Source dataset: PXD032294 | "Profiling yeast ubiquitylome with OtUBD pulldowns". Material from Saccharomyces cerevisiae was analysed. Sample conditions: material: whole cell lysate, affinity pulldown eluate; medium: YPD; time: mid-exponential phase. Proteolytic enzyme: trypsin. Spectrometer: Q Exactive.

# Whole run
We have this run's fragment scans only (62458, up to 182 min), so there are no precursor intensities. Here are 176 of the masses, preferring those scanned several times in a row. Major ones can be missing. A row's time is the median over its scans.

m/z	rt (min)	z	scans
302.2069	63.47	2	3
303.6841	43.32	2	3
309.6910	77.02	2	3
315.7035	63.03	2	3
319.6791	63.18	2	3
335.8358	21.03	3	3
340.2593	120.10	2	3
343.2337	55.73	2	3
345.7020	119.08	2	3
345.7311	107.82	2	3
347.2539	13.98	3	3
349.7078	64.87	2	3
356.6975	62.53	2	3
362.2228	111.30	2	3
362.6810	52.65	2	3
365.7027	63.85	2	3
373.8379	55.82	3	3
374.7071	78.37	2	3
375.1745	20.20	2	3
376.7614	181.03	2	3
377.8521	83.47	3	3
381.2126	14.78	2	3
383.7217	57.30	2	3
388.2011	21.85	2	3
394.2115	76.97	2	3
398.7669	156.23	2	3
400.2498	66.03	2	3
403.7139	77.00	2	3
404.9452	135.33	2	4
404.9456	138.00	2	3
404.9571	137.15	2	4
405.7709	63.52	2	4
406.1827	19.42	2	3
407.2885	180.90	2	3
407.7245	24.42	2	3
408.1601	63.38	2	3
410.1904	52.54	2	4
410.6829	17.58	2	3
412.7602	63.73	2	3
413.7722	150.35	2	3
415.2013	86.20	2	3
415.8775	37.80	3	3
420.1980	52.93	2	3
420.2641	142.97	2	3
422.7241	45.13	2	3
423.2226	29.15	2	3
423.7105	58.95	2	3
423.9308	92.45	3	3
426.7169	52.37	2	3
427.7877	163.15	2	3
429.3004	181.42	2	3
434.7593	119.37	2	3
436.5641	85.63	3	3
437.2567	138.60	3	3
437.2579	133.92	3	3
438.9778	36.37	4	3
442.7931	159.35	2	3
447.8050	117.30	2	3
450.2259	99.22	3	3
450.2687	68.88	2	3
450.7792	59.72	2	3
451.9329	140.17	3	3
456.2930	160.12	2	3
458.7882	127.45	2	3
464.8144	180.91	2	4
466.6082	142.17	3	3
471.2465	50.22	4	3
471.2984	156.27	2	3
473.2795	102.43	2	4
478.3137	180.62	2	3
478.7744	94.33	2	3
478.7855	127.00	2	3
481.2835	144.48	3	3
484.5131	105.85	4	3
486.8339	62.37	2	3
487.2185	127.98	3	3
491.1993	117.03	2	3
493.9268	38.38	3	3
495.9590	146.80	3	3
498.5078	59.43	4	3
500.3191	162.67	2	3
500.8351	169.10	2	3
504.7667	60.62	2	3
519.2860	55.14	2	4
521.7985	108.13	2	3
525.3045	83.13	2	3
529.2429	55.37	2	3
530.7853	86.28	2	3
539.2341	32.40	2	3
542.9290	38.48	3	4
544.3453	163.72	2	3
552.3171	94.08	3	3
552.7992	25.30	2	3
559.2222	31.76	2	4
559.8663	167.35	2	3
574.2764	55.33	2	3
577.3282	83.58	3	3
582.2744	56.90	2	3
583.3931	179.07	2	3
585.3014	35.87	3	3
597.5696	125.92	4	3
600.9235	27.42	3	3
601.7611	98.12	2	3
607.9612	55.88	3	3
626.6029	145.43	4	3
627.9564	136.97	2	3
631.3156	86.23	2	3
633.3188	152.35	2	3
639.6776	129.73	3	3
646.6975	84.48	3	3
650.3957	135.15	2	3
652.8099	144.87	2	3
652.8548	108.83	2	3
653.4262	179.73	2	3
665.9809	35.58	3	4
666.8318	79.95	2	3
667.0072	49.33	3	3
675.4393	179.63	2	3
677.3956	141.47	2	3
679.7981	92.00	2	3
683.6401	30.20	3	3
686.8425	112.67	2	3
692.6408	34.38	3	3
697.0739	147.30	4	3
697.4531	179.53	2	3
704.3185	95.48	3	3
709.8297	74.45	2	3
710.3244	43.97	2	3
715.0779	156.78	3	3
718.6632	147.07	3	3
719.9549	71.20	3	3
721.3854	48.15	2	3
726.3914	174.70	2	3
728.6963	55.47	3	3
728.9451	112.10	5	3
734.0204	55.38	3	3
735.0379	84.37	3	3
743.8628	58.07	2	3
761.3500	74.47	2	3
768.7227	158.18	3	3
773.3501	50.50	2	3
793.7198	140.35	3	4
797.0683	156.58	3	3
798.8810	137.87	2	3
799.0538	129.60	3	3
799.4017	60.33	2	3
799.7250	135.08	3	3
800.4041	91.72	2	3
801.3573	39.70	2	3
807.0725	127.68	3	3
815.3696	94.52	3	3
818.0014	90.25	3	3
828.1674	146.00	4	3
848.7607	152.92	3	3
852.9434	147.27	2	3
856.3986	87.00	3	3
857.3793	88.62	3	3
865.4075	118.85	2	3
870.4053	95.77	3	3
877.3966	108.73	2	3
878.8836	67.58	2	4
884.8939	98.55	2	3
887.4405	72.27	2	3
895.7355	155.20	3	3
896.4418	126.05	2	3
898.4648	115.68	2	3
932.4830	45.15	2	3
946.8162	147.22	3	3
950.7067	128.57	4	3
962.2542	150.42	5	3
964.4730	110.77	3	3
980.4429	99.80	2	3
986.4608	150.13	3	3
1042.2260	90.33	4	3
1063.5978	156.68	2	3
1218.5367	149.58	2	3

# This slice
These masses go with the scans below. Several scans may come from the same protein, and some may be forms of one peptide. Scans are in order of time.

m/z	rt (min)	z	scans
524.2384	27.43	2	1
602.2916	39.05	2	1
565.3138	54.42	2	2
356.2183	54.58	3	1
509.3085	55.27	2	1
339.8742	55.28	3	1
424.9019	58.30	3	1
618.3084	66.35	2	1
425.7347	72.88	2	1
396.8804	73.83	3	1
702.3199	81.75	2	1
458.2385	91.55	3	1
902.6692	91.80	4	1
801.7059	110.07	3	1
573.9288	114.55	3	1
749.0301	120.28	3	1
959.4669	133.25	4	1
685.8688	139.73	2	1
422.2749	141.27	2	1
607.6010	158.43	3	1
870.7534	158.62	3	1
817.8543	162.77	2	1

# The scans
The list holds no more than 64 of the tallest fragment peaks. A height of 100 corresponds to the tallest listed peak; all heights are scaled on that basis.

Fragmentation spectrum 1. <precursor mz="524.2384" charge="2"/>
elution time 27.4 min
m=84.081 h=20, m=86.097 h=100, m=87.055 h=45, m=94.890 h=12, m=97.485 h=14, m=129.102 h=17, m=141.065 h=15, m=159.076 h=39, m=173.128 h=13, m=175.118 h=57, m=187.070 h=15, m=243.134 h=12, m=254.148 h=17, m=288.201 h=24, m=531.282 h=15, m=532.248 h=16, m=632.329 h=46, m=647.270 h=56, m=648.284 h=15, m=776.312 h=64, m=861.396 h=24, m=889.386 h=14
Top hit: ASLEDQNDR
Reliability: high
Alternatives: n/a
Source protein: Probable mannosyltransferase KTR7 (KTR7, P40504)
What each peak is: y1 = 175.118; y4 = 532.248; y5 = 647.270; y6 = 776.312; y7 = 889.386; b2 = 159.076; b2-H2O = 141.065; b3-H2O = 254.148; int. LE = 243.134; immonium L/I = 86.097; immonium N = 87.055

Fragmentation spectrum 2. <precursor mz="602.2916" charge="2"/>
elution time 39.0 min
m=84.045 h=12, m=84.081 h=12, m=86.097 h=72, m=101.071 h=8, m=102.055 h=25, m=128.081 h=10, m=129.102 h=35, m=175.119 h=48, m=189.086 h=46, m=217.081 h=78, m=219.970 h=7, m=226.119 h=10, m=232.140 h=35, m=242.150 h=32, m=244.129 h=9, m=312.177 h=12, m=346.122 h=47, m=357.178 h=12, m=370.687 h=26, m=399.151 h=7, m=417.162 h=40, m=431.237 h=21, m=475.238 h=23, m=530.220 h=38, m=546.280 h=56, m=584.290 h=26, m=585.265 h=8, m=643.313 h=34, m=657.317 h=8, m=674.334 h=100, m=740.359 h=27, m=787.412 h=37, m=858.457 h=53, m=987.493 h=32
Top hit: SEEAIQAYHR
Reliability: high
Alternatives: n/a
Source protein: Peroxisomal targeting signal receptor (PEX5, P35056)
What each peak is: y1 = 175.119; y2 = 312.177; y3 = 475.238; y4 = 546.280; y5 = 674.334; y6 = 787.412; y7 = 858.457; y8 = 987.493; b2 = 217.081; b3 = 346.122; b4 = 417.162; y5-NH3 = 657.317; b4-H2O = 399.151; a2 = 189.086; int. IQ = 242.150; immonium E-H2O = 84.045; immonium L/I = 86.097; immonium Q = 101.071; immonium E = 102.055

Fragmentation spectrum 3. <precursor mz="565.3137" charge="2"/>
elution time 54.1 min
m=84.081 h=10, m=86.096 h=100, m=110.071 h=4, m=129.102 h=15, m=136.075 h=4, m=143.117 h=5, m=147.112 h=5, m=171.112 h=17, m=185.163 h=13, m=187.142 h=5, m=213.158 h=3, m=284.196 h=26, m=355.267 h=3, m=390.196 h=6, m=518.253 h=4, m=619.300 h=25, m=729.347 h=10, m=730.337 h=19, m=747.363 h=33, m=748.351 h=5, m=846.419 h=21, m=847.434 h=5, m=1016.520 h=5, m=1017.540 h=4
Top hit: LGLVQTQNEK
Reliability: high
Alternatives: n/a
Source protein: Peroxisomal targeting signal receptor (PEX5, P35056)
What each peak is: y1 = 147.112; y3 = 390.196; y4 = 518.253; y5 = 619.300; y6 = 747.363; y7 = 846.419; b2 = 171.112; b3 = 284.196; y1-H2O = 129.102; y6-H2O = 729.347; y6-NH3 = 730.337; a2 = 143.117; int. LV-CO = 185.163; int. LV = 213.158; immonium K-NH3 = 84.081; immonium L/I = 86.096

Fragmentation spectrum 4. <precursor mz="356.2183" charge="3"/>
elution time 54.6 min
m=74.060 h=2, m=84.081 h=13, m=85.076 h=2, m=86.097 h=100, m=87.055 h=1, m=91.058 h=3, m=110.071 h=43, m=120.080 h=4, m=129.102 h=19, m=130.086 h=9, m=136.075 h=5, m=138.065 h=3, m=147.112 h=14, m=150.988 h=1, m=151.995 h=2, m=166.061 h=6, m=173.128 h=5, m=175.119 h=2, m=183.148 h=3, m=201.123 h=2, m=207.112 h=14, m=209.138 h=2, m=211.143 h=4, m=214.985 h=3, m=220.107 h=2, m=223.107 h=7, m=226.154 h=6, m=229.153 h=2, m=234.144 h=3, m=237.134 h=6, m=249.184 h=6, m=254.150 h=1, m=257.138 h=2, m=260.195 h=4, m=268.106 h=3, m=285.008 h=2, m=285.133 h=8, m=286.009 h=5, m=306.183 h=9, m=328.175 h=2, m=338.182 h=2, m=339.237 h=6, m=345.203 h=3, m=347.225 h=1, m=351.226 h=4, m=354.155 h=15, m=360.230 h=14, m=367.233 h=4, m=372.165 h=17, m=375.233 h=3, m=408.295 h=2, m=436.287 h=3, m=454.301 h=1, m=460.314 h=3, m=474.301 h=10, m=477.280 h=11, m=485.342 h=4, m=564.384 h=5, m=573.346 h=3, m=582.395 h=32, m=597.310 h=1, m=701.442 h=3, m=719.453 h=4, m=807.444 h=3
Top hit: ISFHPKPLK
Reliability: high
Alternatives: n/a
Source protein: Glutamine synthetase (GLN1, P32288)
What each peak is: y1 = 147.112; y1++ = 74.060; y2 = 260.195; y4 = 485.342; y5 = 582.395; y6 = 719.453; y6++ = 360.230; y8++ = 477.280; b2 = 201.123; b7 = 807.444; y1-H2O = 129.102; y1-NH3 = 130.086; y3-H2O = 339.237; a2 = 173.128; int. PL-CO = 183.148; int. PL = 211.143; int. PK = 226.154; int. FH-CO = 257.138; int. FH = 285.133; int. SFH-H2O = 354.155; int. SFH = 372.165; int. PKPL = 436.287; immonium K-NH3 = 84.081; immonium L/I = 86.097; immonium H = 110.071; immonium F = 120.080

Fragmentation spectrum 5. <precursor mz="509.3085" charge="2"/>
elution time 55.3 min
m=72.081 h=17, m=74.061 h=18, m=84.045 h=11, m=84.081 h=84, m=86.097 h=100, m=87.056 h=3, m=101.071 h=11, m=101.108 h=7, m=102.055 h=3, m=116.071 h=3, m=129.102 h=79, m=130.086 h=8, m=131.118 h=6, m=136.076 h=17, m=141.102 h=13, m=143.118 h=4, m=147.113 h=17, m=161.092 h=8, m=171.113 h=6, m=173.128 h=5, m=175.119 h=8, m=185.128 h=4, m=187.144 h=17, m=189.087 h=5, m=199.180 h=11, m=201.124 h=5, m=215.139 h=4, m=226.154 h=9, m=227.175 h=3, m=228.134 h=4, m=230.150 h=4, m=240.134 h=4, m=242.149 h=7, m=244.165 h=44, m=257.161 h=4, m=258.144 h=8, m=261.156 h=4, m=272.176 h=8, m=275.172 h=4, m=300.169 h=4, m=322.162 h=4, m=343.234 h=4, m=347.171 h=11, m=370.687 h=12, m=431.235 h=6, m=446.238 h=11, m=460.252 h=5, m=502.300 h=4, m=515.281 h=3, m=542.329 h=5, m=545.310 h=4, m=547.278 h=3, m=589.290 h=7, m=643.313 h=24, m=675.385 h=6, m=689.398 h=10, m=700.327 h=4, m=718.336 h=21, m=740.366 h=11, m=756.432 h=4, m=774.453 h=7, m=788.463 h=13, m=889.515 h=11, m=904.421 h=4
Top hit: KTVFAQVPK
Reliability: high
Alternatives: n/a
Source protein: Reticulon-like protein 1 (RTN1, Q04947)
What each peak is: y1 = 147.113; y2 = 244.165; y3 = 343.234; y5 = 542.329; y6 = 689.398; y7 = 788.463; y8 = 889.515; b2 = 230.150; b6 = 675.385; b7 = 774.453; y1-H2O = 129.102; y1-NH3 = 130.086; y2-H2O = 226.154; b7-H2O = 756.432; a1 = 101.108; int. FAQ = 347.171; int. VFAQ = 446.238; immonium V = 72.081; immonium T = 74.061; immonium Q-NH3 = 84.045; immonium K-NH3 = 84.081; immonium Q = 101.071

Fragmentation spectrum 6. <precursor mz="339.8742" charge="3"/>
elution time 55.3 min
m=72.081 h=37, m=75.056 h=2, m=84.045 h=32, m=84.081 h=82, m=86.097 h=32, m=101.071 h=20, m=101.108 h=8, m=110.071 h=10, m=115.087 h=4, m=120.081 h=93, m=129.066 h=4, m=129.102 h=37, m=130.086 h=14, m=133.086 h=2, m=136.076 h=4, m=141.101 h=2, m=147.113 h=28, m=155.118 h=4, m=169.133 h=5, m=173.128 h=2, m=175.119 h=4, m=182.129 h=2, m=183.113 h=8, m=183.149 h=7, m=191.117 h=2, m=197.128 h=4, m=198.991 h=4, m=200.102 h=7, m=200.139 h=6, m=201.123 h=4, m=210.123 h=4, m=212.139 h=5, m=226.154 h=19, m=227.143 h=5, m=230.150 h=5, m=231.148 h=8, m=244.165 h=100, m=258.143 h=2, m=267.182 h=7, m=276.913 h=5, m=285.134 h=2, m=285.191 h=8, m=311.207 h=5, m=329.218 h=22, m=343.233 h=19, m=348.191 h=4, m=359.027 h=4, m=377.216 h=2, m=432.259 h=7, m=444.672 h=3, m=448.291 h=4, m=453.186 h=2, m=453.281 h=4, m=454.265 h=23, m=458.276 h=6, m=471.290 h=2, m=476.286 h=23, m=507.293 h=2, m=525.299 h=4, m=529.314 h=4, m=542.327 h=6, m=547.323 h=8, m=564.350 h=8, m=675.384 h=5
The same neutral mass as scan 5, in a different charge state and at about the same time. Recurring here: that scan's b2, b6, y1, y2, y3 and y5.
Top hit: KTVFAQVPK
Reliability: high
Alternatives: n/a
Source protein: Reticulon-like protein 1 (RTN1, Q04947)
What each peak is: y1 = 147.113; y2 = 244.165; y3 = 343.233; y4 = 471.290; y5 = 542.327; b2 = 230.150; b3 = 329.218; b4 = 476.286; b5 = 547.323; b6 = 675.384; y1-H2O = 129.102; y1-NH3 = 130.086; y2-H2O = 226.154; y4-H2O = 453.281; y4-NH3 = 454.265; y5-NH3 = 525.299; b2-H2O = 212.139; b3-H2O = 311.207; b4-H2O = 458.276; b5-H2O = 529.314; a1 = 101.108; a4 = 448.291; int. VP-CO = 169.133; int. TV-CO = 173.128; int. TV-H2O = 183.113; int. VP = 197.128; int. AQ = 200.102; int. TV = 201.123; int. TVF = 348.191; immonium V = 72.081; immonium Q-NH3 = 84.045; immonium K-NH3 = 84.081; immonium Q = 101.071; immonium F = 120.081

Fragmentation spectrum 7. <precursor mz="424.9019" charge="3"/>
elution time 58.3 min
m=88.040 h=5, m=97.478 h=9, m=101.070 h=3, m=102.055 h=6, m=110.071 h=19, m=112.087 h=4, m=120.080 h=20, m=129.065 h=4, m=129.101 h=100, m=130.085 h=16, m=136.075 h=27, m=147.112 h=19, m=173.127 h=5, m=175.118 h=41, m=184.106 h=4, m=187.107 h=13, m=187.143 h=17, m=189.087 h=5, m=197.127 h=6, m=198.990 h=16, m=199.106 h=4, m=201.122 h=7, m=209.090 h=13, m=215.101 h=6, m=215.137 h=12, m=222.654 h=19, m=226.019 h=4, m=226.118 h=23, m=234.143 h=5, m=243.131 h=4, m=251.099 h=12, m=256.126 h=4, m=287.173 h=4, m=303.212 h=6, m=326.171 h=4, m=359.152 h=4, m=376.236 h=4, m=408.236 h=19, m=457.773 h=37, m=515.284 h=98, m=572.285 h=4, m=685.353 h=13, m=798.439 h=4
Top hit: DKDVIEEIRR
Reliability: high
Alternatives: n/a
Source protein: Probable mannosyltransferase KTR7 (KTR7, P40504)
What each peak is: y1 = 175.118; y3++ = 222.654; y4++ = 287.173; y6++ = 408.236; y7++ = 457.773; y8++ = 515.284; b3 = 359.152; y5-NH3 = 685.353; y6-NH3 = 798.439; b2-H2O = 226.118; a1 = 88.040; int. DV-CO = 187.107; int. DV = 215.101; int. IE-CO = 215.137; int. IE = 243.131; immonium E = 102.055; immonium R-NH3 = 112.087

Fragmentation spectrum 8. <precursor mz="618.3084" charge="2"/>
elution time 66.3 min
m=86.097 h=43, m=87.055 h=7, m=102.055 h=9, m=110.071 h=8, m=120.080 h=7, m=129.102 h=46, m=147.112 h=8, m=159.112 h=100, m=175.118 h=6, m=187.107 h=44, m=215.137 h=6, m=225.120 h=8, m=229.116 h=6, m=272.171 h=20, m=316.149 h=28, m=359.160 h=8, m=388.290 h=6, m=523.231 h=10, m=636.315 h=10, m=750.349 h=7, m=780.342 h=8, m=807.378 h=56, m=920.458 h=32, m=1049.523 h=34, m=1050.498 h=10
Top hit: SVEIGNLSDSSK
Reliability: high
Alternatives: n/a
Source protein: Protein BNI1 (BNI1, P41832)
What each peak is: y1 = 147.112; y5 = 523.231; y6 = 636.315; y7 = 750.349; y8 = 807.378; y9 = 920.458; y10 = 1049.523; b2 = 187.107; b3 = 316.149; y1-H2O = 129.102; a2 = 159.112; int. VE = 229.116; immonium L/I = 86.097; immonium N = 87.055; immonium E = 102.055

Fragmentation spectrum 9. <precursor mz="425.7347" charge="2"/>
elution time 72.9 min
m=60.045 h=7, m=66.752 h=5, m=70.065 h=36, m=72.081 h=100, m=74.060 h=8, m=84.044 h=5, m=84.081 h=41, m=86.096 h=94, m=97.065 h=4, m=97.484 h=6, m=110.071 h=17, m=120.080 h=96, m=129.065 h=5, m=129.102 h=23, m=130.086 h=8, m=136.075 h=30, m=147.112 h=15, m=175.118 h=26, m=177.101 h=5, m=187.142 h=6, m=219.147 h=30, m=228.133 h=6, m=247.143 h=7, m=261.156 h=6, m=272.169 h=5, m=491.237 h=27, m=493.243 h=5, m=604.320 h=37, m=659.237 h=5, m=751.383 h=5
Top hit: VFIAMNR
Reliability: fairly high
Alternatives: n/a
Source protein: Peroxisomal targeting signal receptor (PEX5, P35056)
What each peak is: y1 = 175.118; y4 = 491.237; y5 = 604.320; y6 = 751.383; b2 = 247.143; a2 = 219.147; int. FI = 261.156; immonium V = 72.081; immonium L/I = 86.096; immonium F = 120.080

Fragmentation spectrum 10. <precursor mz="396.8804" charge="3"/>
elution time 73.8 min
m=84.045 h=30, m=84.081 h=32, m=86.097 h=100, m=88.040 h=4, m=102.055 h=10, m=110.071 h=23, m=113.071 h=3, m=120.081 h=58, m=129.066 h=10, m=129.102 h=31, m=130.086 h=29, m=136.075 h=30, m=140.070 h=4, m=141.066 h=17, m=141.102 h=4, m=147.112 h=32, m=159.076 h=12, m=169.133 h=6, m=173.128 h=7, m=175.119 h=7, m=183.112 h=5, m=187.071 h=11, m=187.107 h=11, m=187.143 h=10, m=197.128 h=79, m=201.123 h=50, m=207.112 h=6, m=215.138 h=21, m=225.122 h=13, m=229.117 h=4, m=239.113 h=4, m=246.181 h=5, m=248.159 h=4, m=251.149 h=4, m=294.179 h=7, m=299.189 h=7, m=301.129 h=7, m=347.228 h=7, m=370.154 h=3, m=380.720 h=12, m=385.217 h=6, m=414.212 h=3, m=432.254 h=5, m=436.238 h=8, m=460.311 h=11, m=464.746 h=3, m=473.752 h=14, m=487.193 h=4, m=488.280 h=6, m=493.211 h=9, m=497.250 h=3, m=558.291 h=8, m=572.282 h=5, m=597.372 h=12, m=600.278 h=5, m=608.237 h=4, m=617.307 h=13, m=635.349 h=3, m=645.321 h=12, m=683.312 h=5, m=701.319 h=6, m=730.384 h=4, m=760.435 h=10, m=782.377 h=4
Top hit: ELGEYHLTVK
Reliability: high
Alternatives: n/a
Source protein: Mannosyl-oligosaccharide glucosidase (CWH41, P53008)
What each peak is: y1 = 147.112; y2 = 246.181; y3 = 347.228; y4 = 460.311; y5 = 597.372; y5++ = 299.189; y6 = 760.435; y6++ = 380.720; y8++ = 473.752; y1-H2O = 129.102; y1-NH3 = 130.086; y7-H2O++ = 436.238; y8-H2O++ = 464.746; b2-H2O = 225.122; a1 = 102.055; a2 = 215.138; int. YHL = 414.212; int. GEYH = 487.193; immonium E-H2O = 84.045; immonium K-NH3 = 84.081; immonium L/I = 86.097; immonium H = 110.071; immonium Y = 136.075

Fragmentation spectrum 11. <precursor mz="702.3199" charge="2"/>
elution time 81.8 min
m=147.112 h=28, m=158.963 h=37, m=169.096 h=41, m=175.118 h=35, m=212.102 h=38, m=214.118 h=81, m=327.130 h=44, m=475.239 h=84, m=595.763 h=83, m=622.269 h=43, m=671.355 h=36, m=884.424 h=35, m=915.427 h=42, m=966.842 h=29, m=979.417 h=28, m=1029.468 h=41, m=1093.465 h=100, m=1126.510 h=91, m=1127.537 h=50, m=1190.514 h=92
Top hit: VNPNDELM[Oxidation]WNR
Reliability: high
Alternatives: n/a
Source protein: Peroxisomal targeting signal receptor (PEX5, P35056)
What each peak is: y1 = 175.118; y3 = 475.239; y4 = 622.269; y7 = 979.417; y8 = 1093.465; y9 = 1190.514; y9++ = 595.763; b2 = 214.118; y5-CH4SO = 671.355; y7-CH4SO = 915.427; y8-CH4SO = 1029.468; int. NP = 212.102; int. PND = 327.130

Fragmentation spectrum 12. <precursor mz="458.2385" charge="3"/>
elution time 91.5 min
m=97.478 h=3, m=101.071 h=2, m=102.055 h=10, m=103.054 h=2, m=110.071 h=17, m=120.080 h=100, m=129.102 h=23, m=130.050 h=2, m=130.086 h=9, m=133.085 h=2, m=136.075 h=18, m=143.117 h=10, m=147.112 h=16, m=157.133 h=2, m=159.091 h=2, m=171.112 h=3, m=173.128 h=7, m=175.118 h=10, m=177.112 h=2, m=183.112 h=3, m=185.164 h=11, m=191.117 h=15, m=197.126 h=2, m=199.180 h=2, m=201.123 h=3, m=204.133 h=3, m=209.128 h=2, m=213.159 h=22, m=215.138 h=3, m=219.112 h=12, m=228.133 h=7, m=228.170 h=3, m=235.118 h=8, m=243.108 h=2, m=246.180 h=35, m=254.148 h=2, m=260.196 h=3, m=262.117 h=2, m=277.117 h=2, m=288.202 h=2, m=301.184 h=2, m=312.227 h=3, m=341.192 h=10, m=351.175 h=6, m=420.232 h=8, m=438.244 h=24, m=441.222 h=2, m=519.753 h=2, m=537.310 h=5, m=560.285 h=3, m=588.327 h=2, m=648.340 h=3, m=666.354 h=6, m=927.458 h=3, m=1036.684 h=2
Top hit: FAVQNFEVPHGK
Reliability: high
Alternatives: n/a
Source protein: Peroxisomal hydratase-dehydrogenase-epimerase (FOX2, Q02207)
What each peak is: y1 = 147.112; y2 = 204.133; y3 = 341.192; y4 = 438.244; y5 = 537.310; y6 = 666.354; y8 = 927.458; b2 = 219.112; b5 = 560.285; y1-H2O = 129.102; y1-NH3 = 130.086; y4-H2O = 420.232; y6-H2O = 648.340; y9-NH3++ = 519.753; a2 = 191.117; int. AV-CO = 143.117; int. AV = 171.112; int. VP = 197.126; int. VQ = 228.133; int. PH = 235.118; int. QN = 243.108; int. NF = 262.117; int. FE = 277.117; immonium Q = 101.071; immonium E = 102.055; immonium H = 110.071; immonium F = 120.080

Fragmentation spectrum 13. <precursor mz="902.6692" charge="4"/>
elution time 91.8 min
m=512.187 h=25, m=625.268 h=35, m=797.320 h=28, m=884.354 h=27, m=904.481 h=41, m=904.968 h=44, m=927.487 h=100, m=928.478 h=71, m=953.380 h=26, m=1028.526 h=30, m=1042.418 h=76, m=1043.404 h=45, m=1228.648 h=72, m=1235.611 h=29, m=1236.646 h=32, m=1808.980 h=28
Top hit: HQMDLGDSSANGNANGASAPN[Deamidated]GPTISLTPTPNENKK isolated at M+1
Reliability: low
Alternatives: HQMDLGDSSANGNAN[Deamidated]GASAPNGPTISLTPTPNENKK isolated at M+1 - very low; HQMDLGDSSAN[Deamidated]GNANGASAPNGPTISLTPTPNENKK isolated at M+1 - very low
Source protein: GTP-binding protein YPT31/YPT8 (YPT31, P38555)
What each peak is (top candidate): y8 = 927.487; y9 = 1028.526; y11 = 1228.648; y17++ = 904.968; b4 = 512.187; b5 = 625.268; b7 = 797.320; b8 = 884.354; b10 = 1042.418; b9-H2O = 953.380

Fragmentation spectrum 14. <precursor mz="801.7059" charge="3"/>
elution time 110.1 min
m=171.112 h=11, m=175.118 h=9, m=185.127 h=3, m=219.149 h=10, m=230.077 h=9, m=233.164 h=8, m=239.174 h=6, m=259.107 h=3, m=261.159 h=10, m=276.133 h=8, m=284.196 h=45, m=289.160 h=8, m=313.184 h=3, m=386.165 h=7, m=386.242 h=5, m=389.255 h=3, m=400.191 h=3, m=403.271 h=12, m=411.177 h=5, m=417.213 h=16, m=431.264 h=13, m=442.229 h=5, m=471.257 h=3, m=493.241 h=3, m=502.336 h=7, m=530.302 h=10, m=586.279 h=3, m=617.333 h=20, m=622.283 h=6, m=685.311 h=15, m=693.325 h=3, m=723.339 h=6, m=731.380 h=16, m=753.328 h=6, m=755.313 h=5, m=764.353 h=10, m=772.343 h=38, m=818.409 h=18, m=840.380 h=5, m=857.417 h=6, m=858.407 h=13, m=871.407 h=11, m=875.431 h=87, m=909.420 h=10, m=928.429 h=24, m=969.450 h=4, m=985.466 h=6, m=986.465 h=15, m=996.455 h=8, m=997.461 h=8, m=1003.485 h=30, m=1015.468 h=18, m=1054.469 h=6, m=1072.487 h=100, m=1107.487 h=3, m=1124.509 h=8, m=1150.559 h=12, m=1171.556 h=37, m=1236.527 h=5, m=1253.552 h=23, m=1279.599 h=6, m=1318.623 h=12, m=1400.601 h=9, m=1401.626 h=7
Top hit: GVNDISHWSQEFQGSNSIQNR
Reliability: high
Alternatives: n/a
Source protein: Peroxisomal targeting signal receptor (PEX5, P35056)
What each peak is: y1 = 175.118; y2 = 289.160; y4 = 530.302; y5 = 617.333; y6 = 731.380; y7 = 818.409; y8 = 875.431; y9 = 1003.485; y10 = 1150.559; y11 = 1279.599; b4 = 386.165; b6 = 586.279; b7 = 723.339; b8 = 909.420; b9 = 996.455; b10 = 1124.509; b11 = 1253.552; y3-NH3 = 400.191; y8-H2O = 857.417; y8-NH3 = 858.407; y9-NH3 = 986.465; y9-H2O++ = 493.241; b10-NH3 = 1107.487; b11-NH3 = 1236.527; int. ND = 230.077; int. FQ = 276.133; int. SHW = 411.177; int. VNDI = 442.229; b9 iso1 = 997.461

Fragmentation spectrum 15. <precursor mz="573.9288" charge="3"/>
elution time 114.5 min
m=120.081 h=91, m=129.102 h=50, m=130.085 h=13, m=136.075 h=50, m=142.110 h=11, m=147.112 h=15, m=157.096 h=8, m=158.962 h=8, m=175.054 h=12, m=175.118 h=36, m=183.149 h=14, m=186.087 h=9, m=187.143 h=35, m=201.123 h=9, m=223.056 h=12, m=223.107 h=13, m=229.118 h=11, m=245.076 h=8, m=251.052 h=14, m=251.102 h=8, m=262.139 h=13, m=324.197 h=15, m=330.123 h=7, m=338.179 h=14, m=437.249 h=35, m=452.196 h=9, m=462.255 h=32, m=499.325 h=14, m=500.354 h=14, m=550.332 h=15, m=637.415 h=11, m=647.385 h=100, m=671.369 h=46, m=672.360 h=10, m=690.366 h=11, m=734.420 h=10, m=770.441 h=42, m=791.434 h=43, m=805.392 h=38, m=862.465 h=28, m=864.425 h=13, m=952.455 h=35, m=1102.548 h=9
Top hit: TC[Methylthio]SYVEEAGSPLVYR
Reliability: high
Alternatives: n/a
Source protein: DNA-directed RNA polymerase II subunit RPB9 (RPB9, P27999)
What each peak is: y1 = 175.118; y2 = 338.179; y3 = 437.249; y4 = 550.332; y5 = 647.385; y5++ = 324.197; y6 = 734.420; y7 = 791.434; y8 = 862.465; b2 = 251.052; y10-H2O = 1102.548; a2 = 223.056; immonium Y = 136.075

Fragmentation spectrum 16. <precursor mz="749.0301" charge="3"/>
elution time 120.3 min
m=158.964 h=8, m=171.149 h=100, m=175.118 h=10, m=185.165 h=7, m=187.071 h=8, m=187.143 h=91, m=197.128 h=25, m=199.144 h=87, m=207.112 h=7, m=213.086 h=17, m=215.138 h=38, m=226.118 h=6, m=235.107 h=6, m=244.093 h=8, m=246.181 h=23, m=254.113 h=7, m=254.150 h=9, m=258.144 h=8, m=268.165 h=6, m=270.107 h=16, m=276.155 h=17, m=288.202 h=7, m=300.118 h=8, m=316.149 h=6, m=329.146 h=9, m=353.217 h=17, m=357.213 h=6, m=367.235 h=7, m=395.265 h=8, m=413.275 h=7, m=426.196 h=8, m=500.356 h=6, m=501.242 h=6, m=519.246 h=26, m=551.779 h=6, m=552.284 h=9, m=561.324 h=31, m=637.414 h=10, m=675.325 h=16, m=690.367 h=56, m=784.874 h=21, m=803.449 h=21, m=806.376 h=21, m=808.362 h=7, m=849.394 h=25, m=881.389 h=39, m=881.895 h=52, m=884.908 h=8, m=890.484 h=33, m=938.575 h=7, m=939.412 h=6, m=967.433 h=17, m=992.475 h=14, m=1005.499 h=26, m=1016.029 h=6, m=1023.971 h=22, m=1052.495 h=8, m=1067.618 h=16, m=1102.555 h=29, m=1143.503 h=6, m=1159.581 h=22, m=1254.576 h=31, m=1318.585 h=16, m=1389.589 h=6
Top hit: FDKQFSFGEGPDSIESVEVK
Reliability: fairly high
Alternatives: n/a
Source protein: Mannosyl-oligosaccharide glucosidase (CWH41, P53008)
What each peak is: y2 = 246.181; y5 = 561.324; y6 = 690.367; y7 = 803.449; y8 = 890.484; y9 = 1005.499; y10 = 1102.555; y10++ = 551.779; y11 = 1159.581; b4 = 519.246; b10 = 1143.503; y3-H2O = 357.213; b4-H2O = 501.242; a2 = 235.107; int. GEG = 244.093; int. GPD = 270.107; int. PDS = 300.118; int. DSI = 316.149

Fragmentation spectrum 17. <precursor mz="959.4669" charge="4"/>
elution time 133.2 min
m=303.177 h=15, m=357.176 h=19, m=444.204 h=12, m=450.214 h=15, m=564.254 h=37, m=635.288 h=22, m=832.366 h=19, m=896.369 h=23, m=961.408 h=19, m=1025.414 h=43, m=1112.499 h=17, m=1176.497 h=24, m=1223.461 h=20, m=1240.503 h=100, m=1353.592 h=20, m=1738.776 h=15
Top hit: LNESPLQGTNKPGISEAFISNVNAISQENM[Oxidation]ANM[Oxidation]QR
Reliability: fairly high
Alternatives: n/a
Source protein: Peroxisomal targeting signal receptor (PEX5, P35056)
What each peak is: y2 = 303.177; y3 = 450.214; y4 = 564.254; y5 = 635.288; y7 = 896.369; y8 = 1025.414; y10 = 1240.503; y11 = 1353.592; b3 = 357.176; b4 = 444.204; y7-CH4SO = 832.366; y8-CH4SO = 961.408; y10-CH4SO = 1176.497; y10-NH3 = 1223.461

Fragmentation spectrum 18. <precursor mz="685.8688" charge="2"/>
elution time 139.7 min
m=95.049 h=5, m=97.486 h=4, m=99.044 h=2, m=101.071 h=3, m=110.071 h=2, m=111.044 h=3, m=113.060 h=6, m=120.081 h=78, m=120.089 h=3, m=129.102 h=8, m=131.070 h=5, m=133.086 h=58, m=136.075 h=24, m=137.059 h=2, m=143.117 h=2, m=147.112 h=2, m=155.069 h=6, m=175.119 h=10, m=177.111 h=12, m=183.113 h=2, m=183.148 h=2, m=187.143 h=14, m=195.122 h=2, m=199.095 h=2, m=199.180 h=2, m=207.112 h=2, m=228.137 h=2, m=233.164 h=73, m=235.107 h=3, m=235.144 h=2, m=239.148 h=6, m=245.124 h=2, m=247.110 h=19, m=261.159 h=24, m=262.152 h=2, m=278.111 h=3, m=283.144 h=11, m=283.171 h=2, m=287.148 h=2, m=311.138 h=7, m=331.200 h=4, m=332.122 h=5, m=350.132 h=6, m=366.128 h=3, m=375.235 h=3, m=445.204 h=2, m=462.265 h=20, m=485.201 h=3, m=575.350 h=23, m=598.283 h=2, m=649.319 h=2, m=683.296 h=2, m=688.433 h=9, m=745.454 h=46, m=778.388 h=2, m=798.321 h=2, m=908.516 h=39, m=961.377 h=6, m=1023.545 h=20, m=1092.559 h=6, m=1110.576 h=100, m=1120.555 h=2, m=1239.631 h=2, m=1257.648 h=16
Top hit: IFSDYGLLSLSR
Reliability: high
Alternatives: n/a
Source protein: Mannosyl-oligosaccharide glucosidase (CWH41, P53008)
What each peak is: y1 = 175.119; y2 = 262.152; y3 = 375.235; y4 = 462.265; y5 = 575.350; y6 = 688.433; y7 = 745.454; y8 = 908.516; y9 = 1023.545; y10 = 1110.576; y11 = 1257.648; b2 = 261.159; b6 = 683.296; y2-NH3 = 245.124; y10-H2O = 1092.559; y11-H2O = 1239.631; b4-H2O = 445.204; a2 = 233.164; int. FS-CO = 207.112; int. FS = 235.107; int. FSD-H2O = 332.122; int. FSD = 350.132; int. SDY = 366.128; immonium F = 120.081; immonium Y = 136.075

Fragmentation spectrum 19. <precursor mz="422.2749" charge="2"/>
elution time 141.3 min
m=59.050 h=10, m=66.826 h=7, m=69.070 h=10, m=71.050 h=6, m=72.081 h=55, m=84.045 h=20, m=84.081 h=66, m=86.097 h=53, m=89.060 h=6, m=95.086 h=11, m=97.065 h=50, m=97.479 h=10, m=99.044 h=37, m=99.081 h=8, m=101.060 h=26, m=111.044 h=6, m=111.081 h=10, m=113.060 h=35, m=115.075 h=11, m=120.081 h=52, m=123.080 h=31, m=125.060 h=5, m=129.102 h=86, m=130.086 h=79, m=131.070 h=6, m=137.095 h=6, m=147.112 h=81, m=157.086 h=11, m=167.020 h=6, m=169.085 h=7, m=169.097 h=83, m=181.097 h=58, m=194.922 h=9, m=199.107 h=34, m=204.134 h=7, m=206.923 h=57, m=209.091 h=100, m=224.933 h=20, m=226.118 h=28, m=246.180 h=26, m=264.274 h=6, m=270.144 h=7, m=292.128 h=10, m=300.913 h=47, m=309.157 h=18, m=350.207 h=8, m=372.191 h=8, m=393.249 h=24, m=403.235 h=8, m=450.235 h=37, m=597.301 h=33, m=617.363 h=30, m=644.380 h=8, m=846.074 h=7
Top hit: unassigned

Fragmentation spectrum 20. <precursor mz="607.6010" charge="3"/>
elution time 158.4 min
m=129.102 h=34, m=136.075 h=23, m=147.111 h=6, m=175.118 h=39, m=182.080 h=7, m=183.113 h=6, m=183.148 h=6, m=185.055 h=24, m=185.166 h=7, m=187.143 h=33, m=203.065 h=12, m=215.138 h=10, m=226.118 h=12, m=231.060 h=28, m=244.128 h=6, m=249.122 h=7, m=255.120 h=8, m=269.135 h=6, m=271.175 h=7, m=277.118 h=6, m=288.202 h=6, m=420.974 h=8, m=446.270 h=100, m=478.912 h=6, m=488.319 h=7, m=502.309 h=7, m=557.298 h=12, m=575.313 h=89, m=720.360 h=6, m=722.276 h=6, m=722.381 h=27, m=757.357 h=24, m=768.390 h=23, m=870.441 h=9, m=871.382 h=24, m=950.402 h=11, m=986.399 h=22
Top hit: DDFDKTIDC[Methylthio]FESALR
Reliability: high
Alternatives: n/a
Source protein: Peroxisomal targeting signal receptor (PEX5, P35056)
What each peak is: y1 = 175.118; y2 = 288.202; y4 = 446.270; y5 = 575.313; y6 = 722.381; y7 = 871.382; y8 = 986.399; b2 = 231.060; b8 = 950.402; y2-NH3 = 271.175; y5-H2O = 557.298; a2 = 203.065; int. TI-CO = 187.143; int. TI = 215.138; int. DK = 244.128; int. FE-CO = 249.122; int. FE = 277.118

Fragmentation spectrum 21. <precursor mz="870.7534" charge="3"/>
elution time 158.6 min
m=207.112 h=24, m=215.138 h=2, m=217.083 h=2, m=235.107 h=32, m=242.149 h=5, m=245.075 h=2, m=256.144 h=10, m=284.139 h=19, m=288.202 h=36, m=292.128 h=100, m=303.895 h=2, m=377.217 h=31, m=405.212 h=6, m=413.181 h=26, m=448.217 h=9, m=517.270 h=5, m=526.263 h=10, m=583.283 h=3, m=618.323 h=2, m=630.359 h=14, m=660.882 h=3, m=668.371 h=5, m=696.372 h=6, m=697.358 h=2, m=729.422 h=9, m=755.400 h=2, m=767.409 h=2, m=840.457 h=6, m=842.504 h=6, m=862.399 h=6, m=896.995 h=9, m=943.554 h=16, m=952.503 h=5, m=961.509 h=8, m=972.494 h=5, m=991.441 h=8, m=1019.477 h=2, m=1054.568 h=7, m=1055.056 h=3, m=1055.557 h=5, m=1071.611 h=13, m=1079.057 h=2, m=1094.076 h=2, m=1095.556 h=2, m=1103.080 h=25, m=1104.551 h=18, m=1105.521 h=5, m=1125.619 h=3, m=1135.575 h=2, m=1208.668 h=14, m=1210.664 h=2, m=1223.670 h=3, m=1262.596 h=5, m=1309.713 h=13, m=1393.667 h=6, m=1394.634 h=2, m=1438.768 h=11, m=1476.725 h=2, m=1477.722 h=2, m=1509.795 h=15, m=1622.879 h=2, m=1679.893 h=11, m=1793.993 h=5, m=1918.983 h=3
Top hit: KSQTGLIDEYEEILEDEGIWDK
Reliability: fairly high
Alternatives: n/a
Source protein: Mannosyl-oligosaccharide glucosidase (CWH41, P53008)
What each peak is: y3 = 448.217; y5 = 618.323; y7 = 862.399; y8 = 991.441; b9 = 972.494; b10 = 1135.575; b12 = 1393.667
Further peaks fit a co-eluting peptide: YAGLPWELGLAETHQTLVLNDLR (3+), giving b2 = 235.107; y2 = 288.202; b3 = 292.128; b4 = 405.212; y5 = 630.359; y12 = 1438.768

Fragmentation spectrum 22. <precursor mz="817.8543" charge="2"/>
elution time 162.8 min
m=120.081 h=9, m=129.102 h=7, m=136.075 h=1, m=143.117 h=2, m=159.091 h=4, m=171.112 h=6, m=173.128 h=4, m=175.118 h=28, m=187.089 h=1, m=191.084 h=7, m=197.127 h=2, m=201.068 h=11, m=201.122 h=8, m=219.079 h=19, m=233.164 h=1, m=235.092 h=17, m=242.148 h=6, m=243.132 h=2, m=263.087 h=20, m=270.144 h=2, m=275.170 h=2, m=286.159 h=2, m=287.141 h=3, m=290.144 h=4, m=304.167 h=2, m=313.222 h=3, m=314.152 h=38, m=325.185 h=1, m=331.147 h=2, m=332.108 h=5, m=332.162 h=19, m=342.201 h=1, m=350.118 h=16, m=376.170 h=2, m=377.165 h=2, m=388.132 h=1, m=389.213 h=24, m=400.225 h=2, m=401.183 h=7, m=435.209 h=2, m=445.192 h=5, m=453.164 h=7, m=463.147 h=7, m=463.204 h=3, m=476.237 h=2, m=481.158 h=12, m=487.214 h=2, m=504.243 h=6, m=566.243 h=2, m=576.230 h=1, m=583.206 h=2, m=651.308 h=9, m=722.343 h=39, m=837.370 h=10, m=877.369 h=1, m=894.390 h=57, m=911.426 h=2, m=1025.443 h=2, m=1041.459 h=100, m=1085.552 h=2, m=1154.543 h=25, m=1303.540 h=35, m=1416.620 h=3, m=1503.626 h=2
Top hit: no peptide assigned

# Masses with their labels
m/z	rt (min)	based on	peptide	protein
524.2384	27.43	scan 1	ASLEDQNDR	KTR7
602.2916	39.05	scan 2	SEEAIQAYHR	PEX5
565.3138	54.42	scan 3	LGLVQTQNEK	PEX5
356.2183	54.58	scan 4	ISFHPKPLK	GLN1
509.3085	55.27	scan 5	KTVFAQVPK	RTN1
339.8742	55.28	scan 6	KTVFAQVPK	RTN1
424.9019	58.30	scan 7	DKDVIEEIRR	KTR7
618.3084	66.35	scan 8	SVEIGNLSDSSK	BNI1
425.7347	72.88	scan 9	VFIAMNR	PEX5
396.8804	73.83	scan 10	ELGEYHLTVK	CWH41
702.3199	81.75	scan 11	VNPNDELM[Oxidation]WNR	PEX5
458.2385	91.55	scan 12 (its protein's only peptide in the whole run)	FAVQNFEVPHGK	FOX2 (rests on one peptide)
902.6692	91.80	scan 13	HQMDLGDSSANGNANGASAPN[Deamidated]GPTISLTPTPNENKK isolated at M+1 (uncertain)	YPT31
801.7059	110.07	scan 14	GVNDISHWSQEFQGSNSIQNR	PEX5
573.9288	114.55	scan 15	TC[Methylthio]SYVEEAGSPLVYR	RPB9
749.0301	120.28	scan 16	FDKQFSFGEGPDSIESVEVK	CWH41
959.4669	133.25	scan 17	LNESPLQGTNKPGISEAFISNVNAISQENM[Oxidation]ANM[Oxidation]QR	PEX5
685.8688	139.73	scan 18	IFSDYGLLSLSR	CWH41
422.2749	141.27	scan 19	unknown	-
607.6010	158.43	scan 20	DDFDKTIDC[Methylthio]FESALR	PEX5
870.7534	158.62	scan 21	KSQTGLIDEYEEILEDEGIWDK	CWH41
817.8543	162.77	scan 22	unknown	-

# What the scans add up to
- Scans 1 and 7: 2 peptides of Probable mannosyltransferase KTR7 (KTR7, P40504). These scans cover residues 171-179 and 501-510 of its 517 residues.
- Scans 2, 3, 9, 11, 14, 17 and 20: 7 peptides of Peroxisomal targeting signal receptor (PEX5, P35056). These scans cover residues 36-70, 113-133, 353-362, 471-496, 507-516 and 584-590 of its 612 residues.
- Scans 10, 16, 18 and 21: 4 peptides of Mannosyl-oligosaccharide glucosidase (CWH41, P53008). These scans cover residues 191-200, 338-357, 557-578 and 720-731 of its 833 residues.